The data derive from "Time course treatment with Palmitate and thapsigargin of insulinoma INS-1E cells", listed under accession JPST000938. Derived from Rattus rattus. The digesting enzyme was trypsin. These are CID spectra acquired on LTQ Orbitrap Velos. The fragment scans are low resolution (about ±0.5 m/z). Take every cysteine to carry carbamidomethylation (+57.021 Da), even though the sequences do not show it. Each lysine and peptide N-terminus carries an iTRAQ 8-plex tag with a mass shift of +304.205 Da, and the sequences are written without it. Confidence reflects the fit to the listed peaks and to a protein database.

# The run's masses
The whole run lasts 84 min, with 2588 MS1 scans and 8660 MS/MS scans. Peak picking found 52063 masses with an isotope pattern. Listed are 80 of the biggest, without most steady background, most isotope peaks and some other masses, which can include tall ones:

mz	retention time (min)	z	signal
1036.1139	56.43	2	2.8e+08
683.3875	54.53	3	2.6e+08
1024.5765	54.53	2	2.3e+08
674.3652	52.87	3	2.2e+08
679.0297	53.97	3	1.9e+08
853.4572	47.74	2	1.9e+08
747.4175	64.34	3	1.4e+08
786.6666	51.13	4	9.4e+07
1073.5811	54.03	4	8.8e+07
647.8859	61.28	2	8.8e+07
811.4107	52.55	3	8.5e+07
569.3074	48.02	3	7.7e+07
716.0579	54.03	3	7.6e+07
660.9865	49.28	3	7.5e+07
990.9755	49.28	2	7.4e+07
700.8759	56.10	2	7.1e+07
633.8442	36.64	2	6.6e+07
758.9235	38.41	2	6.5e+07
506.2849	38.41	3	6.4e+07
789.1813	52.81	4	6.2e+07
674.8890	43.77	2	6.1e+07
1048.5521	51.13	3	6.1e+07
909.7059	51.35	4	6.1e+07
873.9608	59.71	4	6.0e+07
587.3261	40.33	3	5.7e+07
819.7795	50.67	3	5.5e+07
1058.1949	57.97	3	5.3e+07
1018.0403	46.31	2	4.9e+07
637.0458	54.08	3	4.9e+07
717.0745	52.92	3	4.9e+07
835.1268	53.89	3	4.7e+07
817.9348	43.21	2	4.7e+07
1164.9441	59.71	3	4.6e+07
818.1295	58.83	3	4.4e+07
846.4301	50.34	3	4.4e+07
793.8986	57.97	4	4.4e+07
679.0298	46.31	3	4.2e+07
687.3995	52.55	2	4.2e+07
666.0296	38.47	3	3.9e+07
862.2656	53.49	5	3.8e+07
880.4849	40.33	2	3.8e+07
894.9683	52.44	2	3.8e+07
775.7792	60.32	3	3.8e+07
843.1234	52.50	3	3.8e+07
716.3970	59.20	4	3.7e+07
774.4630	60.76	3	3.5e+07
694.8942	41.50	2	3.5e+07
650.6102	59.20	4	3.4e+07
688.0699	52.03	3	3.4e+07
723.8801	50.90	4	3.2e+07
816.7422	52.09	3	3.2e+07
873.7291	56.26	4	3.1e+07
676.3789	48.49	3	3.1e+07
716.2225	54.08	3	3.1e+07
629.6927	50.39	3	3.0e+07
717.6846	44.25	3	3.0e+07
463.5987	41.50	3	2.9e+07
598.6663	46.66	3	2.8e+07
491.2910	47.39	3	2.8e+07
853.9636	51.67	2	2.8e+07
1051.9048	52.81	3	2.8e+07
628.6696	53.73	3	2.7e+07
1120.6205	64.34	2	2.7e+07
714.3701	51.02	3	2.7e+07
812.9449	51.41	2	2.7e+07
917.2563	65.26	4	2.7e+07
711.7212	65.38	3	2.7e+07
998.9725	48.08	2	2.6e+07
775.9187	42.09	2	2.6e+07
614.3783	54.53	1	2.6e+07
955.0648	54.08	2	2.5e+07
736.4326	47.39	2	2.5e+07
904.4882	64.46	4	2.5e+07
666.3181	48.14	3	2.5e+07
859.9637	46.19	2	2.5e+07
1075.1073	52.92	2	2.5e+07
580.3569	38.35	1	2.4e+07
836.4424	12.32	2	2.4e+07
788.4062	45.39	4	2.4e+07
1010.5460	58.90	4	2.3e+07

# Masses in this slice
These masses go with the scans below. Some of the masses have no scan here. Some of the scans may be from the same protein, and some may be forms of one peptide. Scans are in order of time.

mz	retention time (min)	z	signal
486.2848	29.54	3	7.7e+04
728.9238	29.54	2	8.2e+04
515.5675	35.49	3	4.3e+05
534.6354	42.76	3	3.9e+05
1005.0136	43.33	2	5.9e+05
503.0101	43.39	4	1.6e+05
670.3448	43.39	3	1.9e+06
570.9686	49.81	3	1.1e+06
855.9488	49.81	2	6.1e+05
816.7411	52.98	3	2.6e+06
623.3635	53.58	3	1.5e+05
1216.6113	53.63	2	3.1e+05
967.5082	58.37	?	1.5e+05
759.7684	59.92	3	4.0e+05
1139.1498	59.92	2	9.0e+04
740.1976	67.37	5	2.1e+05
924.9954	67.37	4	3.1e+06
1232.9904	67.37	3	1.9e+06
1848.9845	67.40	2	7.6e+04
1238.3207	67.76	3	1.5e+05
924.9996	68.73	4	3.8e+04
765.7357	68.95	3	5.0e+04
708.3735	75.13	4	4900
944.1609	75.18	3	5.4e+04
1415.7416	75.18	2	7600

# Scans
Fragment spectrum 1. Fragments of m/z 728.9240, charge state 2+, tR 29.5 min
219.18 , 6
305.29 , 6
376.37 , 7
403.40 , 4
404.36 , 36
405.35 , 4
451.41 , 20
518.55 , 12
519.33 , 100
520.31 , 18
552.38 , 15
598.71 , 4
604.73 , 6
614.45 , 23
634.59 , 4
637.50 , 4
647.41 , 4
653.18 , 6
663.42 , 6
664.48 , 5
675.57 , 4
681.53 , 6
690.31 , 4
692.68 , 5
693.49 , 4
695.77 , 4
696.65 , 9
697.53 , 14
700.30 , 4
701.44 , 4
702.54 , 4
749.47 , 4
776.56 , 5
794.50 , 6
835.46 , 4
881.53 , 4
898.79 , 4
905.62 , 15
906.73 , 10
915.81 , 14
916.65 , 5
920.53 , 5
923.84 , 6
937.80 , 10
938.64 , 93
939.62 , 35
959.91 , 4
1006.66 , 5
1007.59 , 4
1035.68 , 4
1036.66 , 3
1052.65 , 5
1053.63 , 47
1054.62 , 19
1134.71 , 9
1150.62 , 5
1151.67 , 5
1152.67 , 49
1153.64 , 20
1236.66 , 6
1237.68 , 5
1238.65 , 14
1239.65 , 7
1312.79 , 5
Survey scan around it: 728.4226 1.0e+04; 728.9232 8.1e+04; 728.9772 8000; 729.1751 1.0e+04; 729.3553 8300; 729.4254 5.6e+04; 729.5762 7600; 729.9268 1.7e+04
Plausible peptides:
#1 VN[Deamidated]GSLETK 0.99
Assignments:
a1 376.37
b1 404.36
b1 isotope 405.35
y1 451.41
y7-H2O^2 518.55
b2 519.33
b2 isotope 520.31
y2 552.38
y3 681.53
y4 794.50
y5 881.53
b6 905.62
b6 isotope 906.73
y6-H2O 920.53
y6 938.64
y6 isotope 939.62
b7 1006.66
b7 isotope 1007.59
y7-H2O 1035.68
y7 1053.63
y7 isotope 1054.62

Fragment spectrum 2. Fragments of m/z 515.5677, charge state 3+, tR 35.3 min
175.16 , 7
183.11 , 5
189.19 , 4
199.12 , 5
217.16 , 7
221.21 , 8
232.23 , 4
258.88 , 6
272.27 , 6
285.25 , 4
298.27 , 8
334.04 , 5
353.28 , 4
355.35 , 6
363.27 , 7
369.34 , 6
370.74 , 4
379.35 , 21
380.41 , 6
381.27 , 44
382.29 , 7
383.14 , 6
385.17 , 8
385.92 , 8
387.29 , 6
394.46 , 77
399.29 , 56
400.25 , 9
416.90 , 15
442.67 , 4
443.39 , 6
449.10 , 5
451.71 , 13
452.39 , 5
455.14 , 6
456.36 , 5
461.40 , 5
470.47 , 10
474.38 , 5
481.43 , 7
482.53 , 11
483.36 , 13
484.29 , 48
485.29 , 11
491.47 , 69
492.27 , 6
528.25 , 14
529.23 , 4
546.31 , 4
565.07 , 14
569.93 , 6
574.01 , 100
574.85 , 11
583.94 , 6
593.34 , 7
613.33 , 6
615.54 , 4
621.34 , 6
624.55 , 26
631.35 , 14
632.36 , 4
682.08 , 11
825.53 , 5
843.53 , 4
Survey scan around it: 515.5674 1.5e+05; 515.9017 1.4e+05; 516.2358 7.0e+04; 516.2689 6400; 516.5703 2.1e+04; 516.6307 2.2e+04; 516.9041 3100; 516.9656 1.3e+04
Plausible peptides: not identified

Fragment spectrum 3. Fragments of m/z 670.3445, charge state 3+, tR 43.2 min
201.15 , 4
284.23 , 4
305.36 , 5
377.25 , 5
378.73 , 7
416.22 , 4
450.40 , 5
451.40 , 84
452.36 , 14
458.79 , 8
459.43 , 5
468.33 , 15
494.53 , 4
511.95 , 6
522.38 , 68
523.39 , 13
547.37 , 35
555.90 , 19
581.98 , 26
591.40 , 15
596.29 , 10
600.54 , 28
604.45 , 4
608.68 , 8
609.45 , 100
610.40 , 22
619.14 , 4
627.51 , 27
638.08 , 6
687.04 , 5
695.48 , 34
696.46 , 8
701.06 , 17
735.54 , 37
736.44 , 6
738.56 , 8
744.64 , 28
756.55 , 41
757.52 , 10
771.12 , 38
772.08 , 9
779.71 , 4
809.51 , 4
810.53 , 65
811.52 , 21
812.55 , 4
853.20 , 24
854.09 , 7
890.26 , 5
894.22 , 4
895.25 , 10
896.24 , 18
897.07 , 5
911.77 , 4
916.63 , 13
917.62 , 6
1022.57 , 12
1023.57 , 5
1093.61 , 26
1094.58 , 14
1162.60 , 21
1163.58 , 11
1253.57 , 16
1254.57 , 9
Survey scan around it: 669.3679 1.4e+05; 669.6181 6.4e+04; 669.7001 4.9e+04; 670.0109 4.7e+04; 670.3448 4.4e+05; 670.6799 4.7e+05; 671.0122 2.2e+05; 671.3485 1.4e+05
Plausible peptides:
#1 YQVDPDACFSAK 0.99
Assignments:
y3^2 305.36
y4^2 378.73
y1 451.40
y1 isotope 452.36
y5^2 458.79
b1 468.33
y6^2 494.53
b6^2 511.95
y2 522.38
y2 isotope 523.39
b7^2 547.37
y3-H2O or y8-H2O^2 591.40
b2 596.29
y8^2 600.54
y3 609.45
y3 isotope 610.40
b8^2 627.51
b3 695.48
b3 isotope 696.46
b9^2 701.06
b10-H2O^2 735.54
y4-H2O 738.56
b10^2 744.64
y4 756.55
y4 isotope 757.52
b11-H2O^2 or y11^2 771.12
b4 810.53
b4 isotope 811.52
y5 916.63
y5 isotope 917.62
b6 1022.57
b6 isotope 1023.57
b7 1093.61
b7 isotope 1094.58
b8 1253.57
b8 isotope 1254.57

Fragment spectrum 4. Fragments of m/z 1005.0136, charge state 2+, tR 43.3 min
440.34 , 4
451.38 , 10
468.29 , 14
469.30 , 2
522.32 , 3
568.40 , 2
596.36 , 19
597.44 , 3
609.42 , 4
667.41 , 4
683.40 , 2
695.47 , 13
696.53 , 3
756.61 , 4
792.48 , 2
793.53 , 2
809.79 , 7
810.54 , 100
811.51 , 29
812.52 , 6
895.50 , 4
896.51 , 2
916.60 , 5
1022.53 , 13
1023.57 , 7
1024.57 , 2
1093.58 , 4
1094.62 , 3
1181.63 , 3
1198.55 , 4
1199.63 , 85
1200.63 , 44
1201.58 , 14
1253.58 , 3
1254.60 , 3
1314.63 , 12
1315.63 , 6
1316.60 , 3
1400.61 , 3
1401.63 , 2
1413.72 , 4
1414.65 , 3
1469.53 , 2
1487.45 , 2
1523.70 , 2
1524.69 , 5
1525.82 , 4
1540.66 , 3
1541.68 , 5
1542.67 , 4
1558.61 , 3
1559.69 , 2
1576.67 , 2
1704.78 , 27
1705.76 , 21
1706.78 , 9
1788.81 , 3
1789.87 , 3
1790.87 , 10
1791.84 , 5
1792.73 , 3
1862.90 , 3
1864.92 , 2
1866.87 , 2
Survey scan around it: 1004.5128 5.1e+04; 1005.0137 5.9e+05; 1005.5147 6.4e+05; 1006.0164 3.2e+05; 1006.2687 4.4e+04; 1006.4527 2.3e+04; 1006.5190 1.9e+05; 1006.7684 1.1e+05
The same neutral mass as scan 3, in a different charge state and at about the same time. Recurring here: scan 3's b6, b7, b8, y1, y2, y3, y4 and y5.
Plausible peptides:
#1 YQVDPDACFSAK 0.99
Assignments:
a1 440.34
y1 451.38
b1 468.29
b1 isotope 469.30
y2 522.32
a2 568.40
b2 596.36
b2 isotope 597.44
y3 609.42
a3 667.41
b3 695.47
b3 isotope 696.53
y4 756.61
b4-H2O 792.48
b4 810.54
b4 isotope 811.51
y5 916.60
b6 1022.53
b6 isotope 1023.57
b7 1093.58
b7 isotope 1094.62
y8-H2O 1181.63
y8 1199.63
y8 isotope 1200.63
b8 1253.58
y9 1314.63
y9 isotope 1315.63
b9 1400.61
b9 isotope 1401.63
y10 1413.72
y10 isotope 1414.65
y11-H2O 1523.70
y11-NH3 1524.69
y11-NH3 isotope 1525.82
b11-H2O 1540.66
b11-NH3 1541.68
b11-NH3 isotope 1542.67
b11 1558.61
b11 isotope 1559.69

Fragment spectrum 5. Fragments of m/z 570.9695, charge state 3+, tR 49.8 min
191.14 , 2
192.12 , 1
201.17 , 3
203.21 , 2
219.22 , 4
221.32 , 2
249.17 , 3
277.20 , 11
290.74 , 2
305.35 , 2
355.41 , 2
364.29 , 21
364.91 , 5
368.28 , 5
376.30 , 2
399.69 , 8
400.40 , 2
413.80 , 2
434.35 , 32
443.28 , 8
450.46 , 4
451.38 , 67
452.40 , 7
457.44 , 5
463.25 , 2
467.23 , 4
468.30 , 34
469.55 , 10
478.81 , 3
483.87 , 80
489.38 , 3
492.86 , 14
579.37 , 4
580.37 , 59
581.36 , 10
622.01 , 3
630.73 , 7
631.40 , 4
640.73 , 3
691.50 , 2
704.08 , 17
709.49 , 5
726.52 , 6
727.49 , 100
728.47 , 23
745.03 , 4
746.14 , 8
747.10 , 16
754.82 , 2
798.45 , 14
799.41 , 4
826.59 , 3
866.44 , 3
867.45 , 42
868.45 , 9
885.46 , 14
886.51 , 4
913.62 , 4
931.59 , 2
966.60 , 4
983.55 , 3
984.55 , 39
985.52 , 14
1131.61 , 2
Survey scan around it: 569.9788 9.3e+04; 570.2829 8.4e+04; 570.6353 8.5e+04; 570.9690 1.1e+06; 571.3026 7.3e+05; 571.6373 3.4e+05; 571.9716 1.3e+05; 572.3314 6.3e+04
Plausible peptides: unassigned

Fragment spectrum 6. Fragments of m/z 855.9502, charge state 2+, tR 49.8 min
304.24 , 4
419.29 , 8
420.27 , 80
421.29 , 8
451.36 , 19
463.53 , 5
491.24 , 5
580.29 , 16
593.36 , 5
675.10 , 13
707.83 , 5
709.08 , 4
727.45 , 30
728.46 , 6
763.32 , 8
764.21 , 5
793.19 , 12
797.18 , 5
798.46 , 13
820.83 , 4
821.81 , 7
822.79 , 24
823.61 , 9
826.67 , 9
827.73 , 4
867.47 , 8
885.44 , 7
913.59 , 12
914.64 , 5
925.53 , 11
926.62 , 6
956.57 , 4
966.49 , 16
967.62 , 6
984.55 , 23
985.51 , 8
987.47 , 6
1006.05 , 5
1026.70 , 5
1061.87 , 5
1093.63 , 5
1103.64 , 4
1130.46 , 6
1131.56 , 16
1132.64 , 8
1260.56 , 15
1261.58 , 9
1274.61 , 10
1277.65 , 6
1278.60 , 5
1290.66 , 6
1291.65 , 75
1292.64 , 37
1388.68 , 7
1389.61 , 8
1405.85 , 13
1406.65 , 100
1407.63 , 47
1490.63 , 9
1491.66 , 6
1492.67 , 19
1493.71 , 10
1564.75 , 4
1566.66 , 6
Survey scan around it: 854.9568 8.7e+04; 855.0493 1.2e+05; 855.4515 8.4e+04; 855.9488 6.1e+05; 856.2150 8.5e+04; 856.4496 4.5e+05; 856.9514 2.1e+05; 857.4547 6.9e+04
Plausible peptides: no reliable match

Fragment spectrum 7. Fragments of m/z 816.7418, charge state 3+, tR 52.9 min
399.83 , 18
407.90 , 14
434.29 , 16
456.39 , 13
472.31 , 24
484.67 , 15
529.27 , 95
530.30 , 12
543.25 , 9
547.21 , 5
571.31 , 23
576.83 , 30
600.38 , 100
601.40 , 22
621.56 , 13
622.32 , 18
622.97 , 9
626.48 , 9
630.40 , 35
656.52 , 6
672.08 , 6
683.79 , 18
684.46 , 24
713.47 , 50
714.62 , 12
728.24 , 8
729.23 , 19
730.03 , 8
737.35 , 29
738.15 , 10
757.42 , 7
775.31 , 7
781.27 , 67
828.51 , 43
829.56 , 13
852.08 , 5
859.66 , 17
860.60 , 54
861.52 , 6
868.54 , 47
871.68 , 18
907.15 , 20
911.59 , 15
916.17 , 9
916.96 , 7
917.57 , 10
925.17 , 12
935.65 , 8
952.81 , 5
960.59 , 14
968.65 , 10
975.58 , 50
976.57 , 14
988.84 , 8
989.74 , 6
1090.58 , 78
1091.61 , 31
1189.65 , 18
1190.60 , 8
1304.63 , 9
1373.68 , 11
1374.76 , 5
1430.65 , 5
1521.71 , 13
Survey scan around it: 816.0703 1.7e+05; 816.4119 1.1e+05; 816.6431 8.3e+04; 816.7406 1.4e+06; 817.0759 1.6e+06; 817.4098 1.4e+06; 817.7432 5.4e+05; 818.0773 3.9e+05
Plausible peptides: unidentified

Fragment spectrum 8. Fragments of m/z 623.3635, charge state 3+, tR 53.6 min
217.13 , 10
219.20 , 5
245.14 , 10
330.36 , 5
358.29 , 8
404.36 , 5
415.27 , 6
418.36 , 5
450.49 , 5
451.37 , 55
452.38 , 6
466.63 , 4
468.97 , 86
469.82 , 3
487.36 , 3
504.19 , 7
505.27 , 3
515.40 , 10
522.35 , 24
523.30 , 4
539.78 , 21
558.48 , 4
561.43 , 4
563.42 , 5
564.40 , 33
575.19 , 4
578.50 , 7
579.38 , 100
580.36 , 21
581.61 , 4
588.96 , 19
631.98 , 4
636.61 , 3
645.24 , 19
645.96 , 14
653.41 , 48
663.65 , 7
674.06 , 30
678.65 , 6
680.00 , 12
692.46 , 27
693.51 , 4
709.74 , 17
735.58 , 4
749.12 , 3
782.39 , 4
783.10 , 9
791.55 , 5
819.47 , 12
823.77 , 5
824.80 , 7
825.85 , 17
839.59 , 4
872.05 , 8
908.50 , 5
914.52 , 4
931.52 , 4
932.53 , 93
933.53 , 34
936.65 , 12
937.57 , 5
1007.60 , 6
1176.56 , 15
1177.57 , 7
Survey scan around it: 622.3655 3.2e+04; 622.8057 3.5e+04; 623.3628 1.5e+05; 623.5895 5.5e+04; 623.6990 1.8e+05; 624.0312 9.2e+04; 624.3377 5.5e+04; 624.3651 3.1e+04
Plausible peptides:
#1 LDNDGLPFIGAK 0.99
Assignments:
b1 418.36
y1 451.37
y1 isotope 452.38
y6^2 468.97
b7^2 or b2-H2O 515.40
y2 522.35
y2 isotope 523.30
y3-H2O 561.43
y3 579.38
y3 isotope 580.36
b8^2 588.96
b9^2 645.24
b10^2 674.06
y4 692.46
y4 isotope 693.51
b11^2 709.74
b5 819.47
y5 839.59
b6-H2O 914.52
b6 932.53
b6 isotope 933.53
y6 936.65
y6 isotope 937.57
b8 1176.56
b8 isotope 1177.57

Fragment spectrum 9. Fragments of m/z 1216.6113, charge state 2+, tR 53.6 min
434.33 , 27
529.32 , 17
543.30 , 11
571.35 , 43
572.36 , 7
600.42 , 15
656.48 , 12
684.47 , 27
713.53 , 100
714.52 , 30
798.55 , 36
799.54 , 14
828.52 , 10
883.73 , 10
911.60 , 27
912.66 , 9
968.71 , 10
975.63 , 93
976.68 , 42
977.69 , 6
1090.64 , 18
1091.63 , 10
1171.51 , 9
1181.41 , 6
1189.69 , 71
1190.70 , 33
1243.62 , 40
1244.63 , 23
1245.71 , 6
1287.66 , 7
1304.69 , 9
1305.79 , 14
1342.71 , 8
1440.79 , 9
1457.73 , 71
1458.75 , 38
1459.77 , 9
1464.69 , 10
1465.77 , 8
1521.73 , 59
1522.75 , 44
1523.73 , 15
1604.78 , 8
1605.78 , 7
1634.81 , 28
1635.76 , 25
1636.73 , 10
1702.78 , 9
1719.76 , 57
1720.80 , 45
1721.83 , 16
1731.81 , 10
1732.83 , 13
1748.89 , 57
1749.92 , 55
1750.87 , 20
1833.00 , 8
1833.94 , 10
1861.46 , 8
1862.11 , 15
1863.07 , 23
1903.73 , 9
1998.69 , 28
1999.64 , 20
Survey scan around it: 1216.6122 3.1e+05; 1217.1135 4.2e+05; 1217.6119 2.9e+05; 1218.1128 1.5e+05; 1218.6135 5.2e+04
Plausible peptides:
#1 EHINLGCDVDFDIAGPSIR 0.99
Assignments:
b1 434.33
y5 529.32
a2 543.30
b2 571.35
b2 isotope 572.36
y6 600.42
a3 656.48
b3 684.47
y7 713.53
y7 isotope 714.52
b4 798.55
b4 isotope 799.54
y8 828.52
b5 911.60
b5 isotope 912.66
b6 968.71
y9 975.63
y9 isotope 976.68
y10 1090.64
y10 isotope 1091.63
y11 1189.69
y11 isotope 1190.70
b8 1243.62
b8 isotope 1244.63
y12-NH3 1287.66
y12 1304.69
b9 1342.71
b10-NH3 1440.79
b10 1457.73
b10 isotope 1458.75
y13 1464.69
y13 isotope 1465.77
y14 1521.73
y14 isotope 1522.75
b11 1604.78
b11 isotope 1605.78
y15 1634.81
y15 isotope 1635.76
b12-NH3 1702.78
b12 1719.76
b12 isotope 1720.80
y16-NH3 1731.81
y16-NH3 isotope 1732.83
y16 1748.89
y16 isotope 1749.92
b13 1833.00
b13 isotope 1833.94
y17 1862.11

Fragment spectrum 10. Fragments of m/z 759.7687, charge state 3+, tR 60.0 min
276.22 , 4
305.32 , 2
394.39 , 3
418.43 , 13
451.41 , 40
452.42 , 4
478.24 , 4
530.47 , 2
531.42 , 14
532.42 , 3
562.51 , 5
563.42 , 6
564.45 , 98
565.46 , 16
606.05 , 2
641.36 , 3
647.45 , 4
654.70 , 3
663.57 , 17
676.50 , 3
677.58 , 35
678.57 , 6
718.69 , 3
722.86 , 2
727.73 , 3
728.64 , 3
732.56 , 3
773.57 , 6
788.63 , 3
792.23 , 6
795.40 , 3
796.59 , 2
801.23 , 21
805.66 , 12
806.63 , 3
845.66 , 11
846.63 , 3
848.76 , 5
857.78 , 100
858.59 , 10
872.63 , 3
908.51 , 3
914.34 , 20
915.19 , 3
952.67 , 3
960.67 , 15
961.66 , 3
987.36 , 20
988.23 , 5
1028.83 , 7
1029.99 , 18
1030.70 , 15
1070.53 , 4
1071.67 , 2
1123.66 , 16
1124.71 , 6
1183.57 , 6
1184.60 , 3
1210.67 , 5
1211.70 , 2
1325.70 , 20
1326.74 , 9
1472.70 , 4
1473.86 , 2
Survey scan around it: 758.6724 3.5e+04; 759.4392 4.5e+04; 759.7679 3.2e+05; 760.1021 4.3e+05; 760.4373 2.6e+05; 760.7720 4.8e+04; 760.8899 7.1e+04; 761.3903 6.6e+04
Plausible peptides:
#1 IISNLDYSDFQIIK 0.99
Assignments:
b1 418.43
y1 451.41
y1 isotope 452.42
b2 531.42
b2 isotope 532.42
b7^2 562.51
y2 564.45
y2 isotope 565.46
b8^2 606.05
b9^2 663.57
y3 677.58
y3 isotope 678.57
b4 732.56
y10^2 773.57
y4-NH3 788.63
b11^2 801.23
y4 805.66
y4 isotope 806.63
b5 845.66
b5 isotope 846.63
b12^2 857.78
b13^2 914.34
y5 952.67
b6 960.67
b6 isotope 961.66
b7 1123.66
b7 isotope 1124.71
b8 1210.67
b8 isotope 1211.70
b9 1325.70
b9 isotope 1326.74
b10 1472.70
b10 isotope 1473.86

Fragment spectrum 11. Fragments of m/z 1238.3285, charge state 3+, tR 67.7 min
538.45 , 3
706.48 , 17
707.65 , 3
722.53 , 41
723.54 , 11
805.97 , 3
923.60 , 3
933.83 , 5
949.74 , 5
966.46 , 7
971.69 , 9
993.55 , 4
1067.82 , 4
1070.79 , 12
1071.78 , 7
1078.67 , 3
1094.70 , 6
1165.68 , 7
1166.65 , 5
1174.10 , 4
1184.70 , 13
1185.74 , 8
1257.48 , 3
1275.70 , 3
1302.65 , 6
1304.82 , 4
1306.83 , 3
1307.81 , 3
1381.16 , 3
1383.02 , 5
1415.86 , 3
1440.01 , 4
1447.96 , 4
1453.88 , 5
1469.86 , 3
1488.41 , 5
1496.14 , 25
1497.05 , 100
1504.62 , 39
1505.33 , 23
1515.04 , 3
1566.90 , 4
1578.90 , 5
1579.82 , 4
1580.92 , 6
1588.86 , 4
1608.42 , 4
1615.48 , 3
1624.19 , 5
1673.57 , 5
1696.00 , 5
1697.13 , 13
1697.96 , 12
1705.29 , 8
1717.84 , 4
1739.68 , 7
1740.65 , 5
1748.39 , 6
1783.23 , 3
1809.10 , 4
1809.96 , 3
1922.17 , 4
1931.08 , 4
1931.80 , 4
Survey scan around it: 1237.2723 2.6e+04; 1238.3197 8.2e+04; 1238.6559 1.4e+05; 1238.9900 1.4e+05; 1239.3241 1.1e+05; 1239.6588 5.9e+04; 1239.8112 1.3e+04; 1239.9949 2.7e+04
Plausible peptides:
#1 VYGSFLVNPESGYNVSLLYDLENLP[Oxidation]ASK 0.35
Assignments:
y2 538.45
y4 722.53
y4 isotope 723.54
y6 949.74
b6 971.69
b7 1070.79
b7 isotope 1071.78
y7 1078.67
b8 1184.70
b8 isotope 1185.74
y9 1306.83
y9 isotope 1307.81
b23^2 1440.01
y10 1469.86
b24^2 1496.14
y12 1696.00
b13 1717.84
b15 1931.08

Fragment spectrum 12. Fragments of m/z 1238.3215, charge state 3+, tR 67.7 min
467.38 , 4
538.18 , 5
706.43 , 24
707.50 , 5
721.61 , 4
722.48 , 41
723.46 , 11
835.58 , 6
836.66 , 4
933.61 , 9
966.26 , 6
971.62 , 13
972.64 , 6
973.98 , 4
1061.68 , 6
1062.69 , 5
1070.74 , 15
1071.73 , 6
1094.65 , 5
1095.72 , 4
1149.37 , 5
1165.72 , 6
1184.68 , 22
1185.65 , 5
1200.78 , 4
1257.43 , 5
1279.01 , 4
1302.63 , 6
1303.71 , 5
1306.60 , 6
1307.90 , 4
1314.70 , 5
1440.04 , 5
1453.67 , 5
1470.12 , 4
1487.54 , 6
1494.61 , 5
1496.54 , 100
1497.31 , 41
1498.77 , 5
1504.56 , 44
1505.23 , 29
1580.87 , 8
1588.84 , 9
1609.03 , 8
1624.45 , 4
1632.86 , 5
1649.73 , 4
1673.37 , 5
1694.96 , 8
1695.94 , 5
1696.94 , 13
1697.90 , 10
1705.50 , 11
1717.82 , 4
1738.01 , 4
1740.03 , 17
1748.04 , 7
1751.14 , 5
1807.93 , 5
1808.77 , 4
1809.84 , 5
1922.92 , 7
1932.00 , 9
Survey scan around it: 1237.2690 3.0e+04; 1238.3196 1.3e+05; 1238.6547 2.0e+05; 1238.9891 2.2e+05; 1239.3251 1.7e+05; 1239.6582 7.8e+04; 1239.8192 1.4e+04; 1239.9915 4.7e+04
Plausible peptides: unassigned

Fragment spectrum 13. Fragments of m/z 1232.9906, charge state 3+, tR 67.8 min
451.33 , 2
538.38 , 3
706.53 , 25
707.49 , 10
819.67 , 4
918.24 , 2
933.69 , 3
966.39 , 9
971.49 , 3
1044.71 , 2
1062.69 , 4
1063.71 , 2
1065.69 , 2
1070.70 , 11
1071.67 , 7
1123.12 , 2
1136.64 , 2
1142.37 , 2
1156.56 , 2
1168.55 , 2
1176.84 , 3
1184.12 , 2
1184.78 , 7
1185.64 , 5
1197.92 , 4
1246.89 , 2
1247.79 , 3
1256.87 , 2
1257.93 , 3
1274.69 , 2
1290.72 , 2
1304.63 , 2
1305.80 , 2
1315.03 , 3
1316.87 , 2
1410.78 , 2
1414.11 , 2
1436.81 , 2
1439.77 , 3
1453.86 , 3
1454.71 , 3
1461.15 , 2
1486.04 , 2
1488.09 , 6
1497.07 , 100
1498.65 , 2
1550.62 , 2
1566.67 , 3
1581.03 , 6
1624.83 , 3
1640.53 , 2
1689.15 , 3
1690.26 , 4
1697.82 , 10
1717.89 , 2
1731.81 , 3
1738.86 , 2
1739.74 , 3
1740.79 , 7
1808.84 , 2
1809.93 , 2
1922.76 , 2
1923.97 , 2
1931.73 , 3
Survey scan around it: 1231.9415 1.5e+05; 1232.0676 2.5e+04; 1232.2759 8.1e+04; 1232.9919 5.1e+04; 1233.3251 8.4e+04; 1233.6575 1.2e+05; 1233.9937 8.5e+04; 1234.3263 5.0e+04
Plausible peptides:
#1 VYGSFLVNPESGYNVSLLYDLENLPASK 0.99
Assignments:
y1 451.33
y2 538.38
y4 706.53
y4 isotope 707.49
y5 819.67
b15^2 966.39
b6 971.49
y7 1062.69
y7 isotope 1063.71
b7 1070.70
b7 isotope 1071.67
b8 1184.78
b8 isotope 1185.64
y9 1290.72
b10 1410.78
y10-NH3 1436.81
b23^2 1439.77
y10 1453.86
y10 isotope 1454.71
b13 1717.89

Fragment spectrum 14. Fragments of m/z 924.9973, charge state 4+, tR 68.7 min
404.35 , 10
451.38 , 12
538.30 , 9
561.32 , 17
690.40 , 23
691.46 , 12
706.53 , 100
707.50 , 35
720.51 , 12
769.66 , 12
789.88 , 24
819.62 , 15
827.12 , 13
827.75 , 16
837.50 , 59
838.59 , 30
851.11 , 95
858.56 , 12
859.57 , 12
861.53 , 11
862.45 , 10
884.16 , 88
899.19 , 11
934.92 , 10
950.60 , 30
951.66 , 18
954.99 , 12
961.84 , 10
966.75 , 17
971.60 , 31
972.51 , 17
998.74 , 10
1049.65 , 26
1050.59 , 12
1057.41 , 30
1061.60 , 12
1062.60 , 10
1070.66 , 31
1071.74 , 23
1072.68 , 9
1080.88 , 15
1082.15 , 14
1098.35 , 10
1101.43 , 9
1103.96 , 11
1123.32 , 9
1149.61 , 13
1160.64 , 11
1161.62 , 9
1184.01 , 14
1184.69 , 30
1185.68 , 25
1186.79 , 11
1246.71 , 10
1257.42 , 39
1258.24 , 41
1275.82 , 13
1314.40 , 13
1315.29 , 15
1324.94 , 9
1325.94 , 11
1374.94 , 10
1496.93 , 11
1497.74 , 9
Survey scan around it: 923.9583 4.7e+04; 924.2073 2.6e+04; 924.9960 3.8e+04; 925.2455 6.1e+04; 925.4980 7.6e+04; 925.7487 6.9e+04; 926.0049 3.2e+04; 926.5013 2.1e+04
The same neutral mass as scan 13, at another charge. The peaks in common include that scan's b6, b7, b8, y1, y2, y4 and y5.
Plausible peptides:
#1 VYGSFLVNPESGYNVSLLYDLENLPASK 0.90
Assignments:
b1 404.35
y1 451.38
y2 538.30
y4 706.53
y4 isotope 707.50
y5 819.62
b5 858.56
y13^2 884.16
b6 971.60
b6 isotope 972.51
b7 1070.66
b7 isotope 1071.74
b8 1184.69
b8 isotope 1185.68
y20^2 1257.42
y21^2 1314.40

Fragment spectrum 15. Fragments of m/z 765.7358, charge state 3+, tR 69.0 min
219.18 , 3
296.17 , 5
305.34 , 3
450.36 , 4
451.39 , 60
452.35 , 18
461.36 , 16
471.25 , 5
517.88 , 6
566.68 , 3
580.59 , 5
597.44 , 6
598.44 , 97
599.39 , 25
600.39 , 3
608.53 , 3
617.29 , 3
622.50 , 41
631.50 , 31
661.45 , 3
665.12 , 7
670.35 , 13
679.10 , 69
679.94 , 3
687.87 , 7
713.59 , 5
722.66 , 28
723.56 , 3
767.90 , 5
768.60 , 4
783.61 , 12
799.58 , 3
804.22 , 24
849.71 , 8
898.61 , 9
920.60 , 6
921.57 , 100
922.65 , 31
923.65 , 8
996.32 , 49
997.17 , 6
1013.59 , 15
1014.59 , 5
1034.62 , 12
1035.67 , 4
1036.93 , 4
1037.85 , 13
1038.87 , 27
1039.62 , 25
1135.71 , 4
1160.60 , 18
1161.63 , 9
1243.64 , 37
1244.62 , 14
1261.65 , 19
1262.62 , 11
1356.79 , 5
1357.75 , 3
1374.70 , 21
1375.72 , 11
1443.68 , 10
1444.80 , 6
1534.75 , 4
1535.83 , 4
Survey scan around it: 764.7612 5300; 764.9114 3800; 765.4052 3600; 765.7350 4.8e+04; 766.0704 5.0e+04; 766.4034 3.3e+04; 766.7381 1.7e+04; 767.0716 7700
Plausible peptides:
#1 FFALDDFTICYFK 0.99
Assignments:
y1 451.39
y4^2 461.36
y5^2 517.88
y2 598.44
b8-H2O^2 622.50
b8^2 631.50
b3 670.35
b9-H2O^2 679.10
b9^2 687.87
b10^2 767.90
b4 783.61
b11^2 849.71
b5 898.61
y4 921.57
b6 1013.59
b6 isotope 1014.59
y5 1034.62
y5 isotope 1035.67
y6 1135.71
b7 1160.60
b7 isotope 1161.63
b8-H2O 1243.64
b8-H2O isotope 1244.62
b8 1261.65
b8 isotope 1262.62
b9-H2O 1356.79
b9-H2O isotope 1357.75
b9 1374.70
b9 isotope 1375.72
b10 1534.75
b10 isotope 1535.83

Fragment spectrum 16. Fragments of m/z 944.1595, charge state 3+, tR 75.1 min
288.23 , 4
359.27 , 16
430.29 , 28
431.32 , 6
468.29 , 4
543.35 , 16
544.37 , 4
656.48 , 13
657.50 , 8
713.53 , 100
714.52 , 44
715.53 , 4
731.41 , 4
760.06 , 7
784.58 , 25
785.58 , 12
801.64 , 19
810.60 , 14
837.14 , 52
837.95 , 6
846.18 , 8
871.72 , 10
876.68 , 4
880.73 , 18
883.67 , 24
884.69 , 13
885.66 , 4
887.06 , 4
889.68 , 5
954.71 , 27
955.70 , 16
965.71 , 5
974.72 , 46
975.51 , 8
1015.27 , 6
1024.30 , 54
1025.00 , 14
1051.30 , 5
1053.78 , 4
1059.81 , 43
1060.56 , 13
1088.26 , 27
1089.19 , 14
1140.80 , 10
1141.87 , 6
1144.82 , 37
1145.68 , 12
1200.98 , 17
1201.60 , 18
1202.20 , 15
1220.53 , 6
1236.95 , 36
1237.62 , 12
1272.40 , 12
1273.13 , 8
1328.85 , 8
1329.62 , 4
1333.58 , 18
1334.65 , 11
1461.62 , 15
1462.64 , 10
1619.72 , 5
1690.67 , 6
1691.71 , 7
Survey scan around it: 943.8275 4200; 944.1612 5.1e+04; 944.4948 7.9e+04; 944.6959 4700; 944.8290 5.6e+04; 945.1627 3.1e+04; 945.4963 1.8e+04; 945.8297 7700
Plausible peptides:
#1 YCTFNDDIQGTASVAVAGLLAALR 0.99
Assignments:
y2 288.23
y3 359.27
y4 430.29
y4 isotope 431.32
b1 468.29
y5 543.35
y5 isotope 544.37
y6 656.48
y6 isotope 657.50
y7 713.53
y7 isotope 714.52
b9^2 731.41
b10^2 760.06
y8 784.58
y8 isotope 785.58
b11^2 810.60
b12-H2O^2 837.14
b12^2 846.18
y9 883.67
y9 isotope 884.69
b13^2 889.68
y10 954.71
y10 isotope 955.70
b15-H2O^2 965.71
b15^2 974.72
b16^2 1024.30
y11 1053.78
b17^2 1059.81
b18^2 1088.26
y12 1140.80
y12 isotope 1141.87
b19^2 1144.82
b20^2 1201.60
b7 1220.53
b21^2 1236.95
b22^2 1272.40
b23^2 1328.85
b8 1333.58
b8 isotope 1334.65
b9 1461.62
b9 isotope 1462.64
b11 1619.72
b12 1690.67
b12 isotope 1691.71

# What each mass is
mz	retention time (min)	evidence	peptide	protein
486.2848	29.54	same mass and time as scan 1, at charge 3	VN[Deamidated]GSLETK	Vdac1
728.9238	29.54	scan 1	VN[Deamidated]GSLETK	Vdac1
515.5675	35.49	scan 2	unlabelled	-
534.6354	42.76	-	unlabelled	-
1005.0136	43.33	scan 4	YQVDPDACFSAK	Vdac1
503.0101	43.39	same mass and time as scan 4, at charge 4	YQVDPDACFSAK	Vdac1
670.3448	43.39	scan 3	YQVDPDACFSAK	Vdac1
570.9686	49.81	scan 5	unlabelled	-
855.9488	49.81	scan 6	unlabelled	-
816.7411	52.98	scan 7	unlabelled	-
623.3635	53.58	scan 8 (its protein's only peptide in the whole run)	LDNDGLPFIGAK	Polr1b (rests on one peptide)
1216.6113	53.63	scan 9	EHINLGCDVDFDIAGPSIR	Vdac1
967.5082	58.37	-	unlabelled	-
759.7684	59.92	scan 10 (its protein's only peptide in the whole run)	IISNLDYSDFQIIK	Acyp1 (rests on one peptide)
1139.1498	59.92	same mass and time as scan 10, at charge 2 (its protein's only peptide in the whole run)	IISNLDYSDFQIIK	Acyp1 (rests on one peptide)
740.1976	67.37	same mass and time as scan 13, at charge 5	VYGSFLVNPESGYNVSLLYDLENLPASK	Arpc2
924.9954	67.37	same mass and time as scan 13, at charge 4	VYGSFLVNPESGYNVSLLYDLENLPASK	Arpc2
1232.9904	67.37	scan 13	VYGSFLVNPESGYNVSLLYDLENLPASK	Arpc2
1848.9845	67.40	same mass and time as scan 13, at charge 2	VYGSFLVNPESGYNVSLLYDLENLPASK	Arpc2
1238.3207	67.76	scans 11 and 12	VYGSFLVNPESGYNVSLLYDLENLP[Oxidation]ASK (only a guess)	Arpc2, if the peptide is right
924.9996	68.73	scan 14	VYGSFLVNPESGYNVSLLYDLENLPASK	Arpc2
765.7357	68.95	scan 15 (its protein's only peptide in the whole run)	FFALDDFTICYFK	Plekha2 (rests on one peptide)
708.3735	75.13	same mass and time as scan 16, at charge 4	YCTFNDDIQGTASVAVAGLLAALR	Me1
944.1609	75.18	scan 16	YCTFNDDIQGTASVAVAGLLAALR	Me1
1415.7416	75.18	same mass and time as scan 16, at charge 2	YCTFNDDIQGTASVAVAGLLAALR	Me1

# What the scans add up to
- Scans 1, 3, 4 and 9: 3 peptides of Non-selective voltage-gated ion channel VDAC1 (Vdac1, Q9Z2L0, Rattus norvegicus). These scans cover residues 54-61, 121-139 and 225-236 of its 283 residues.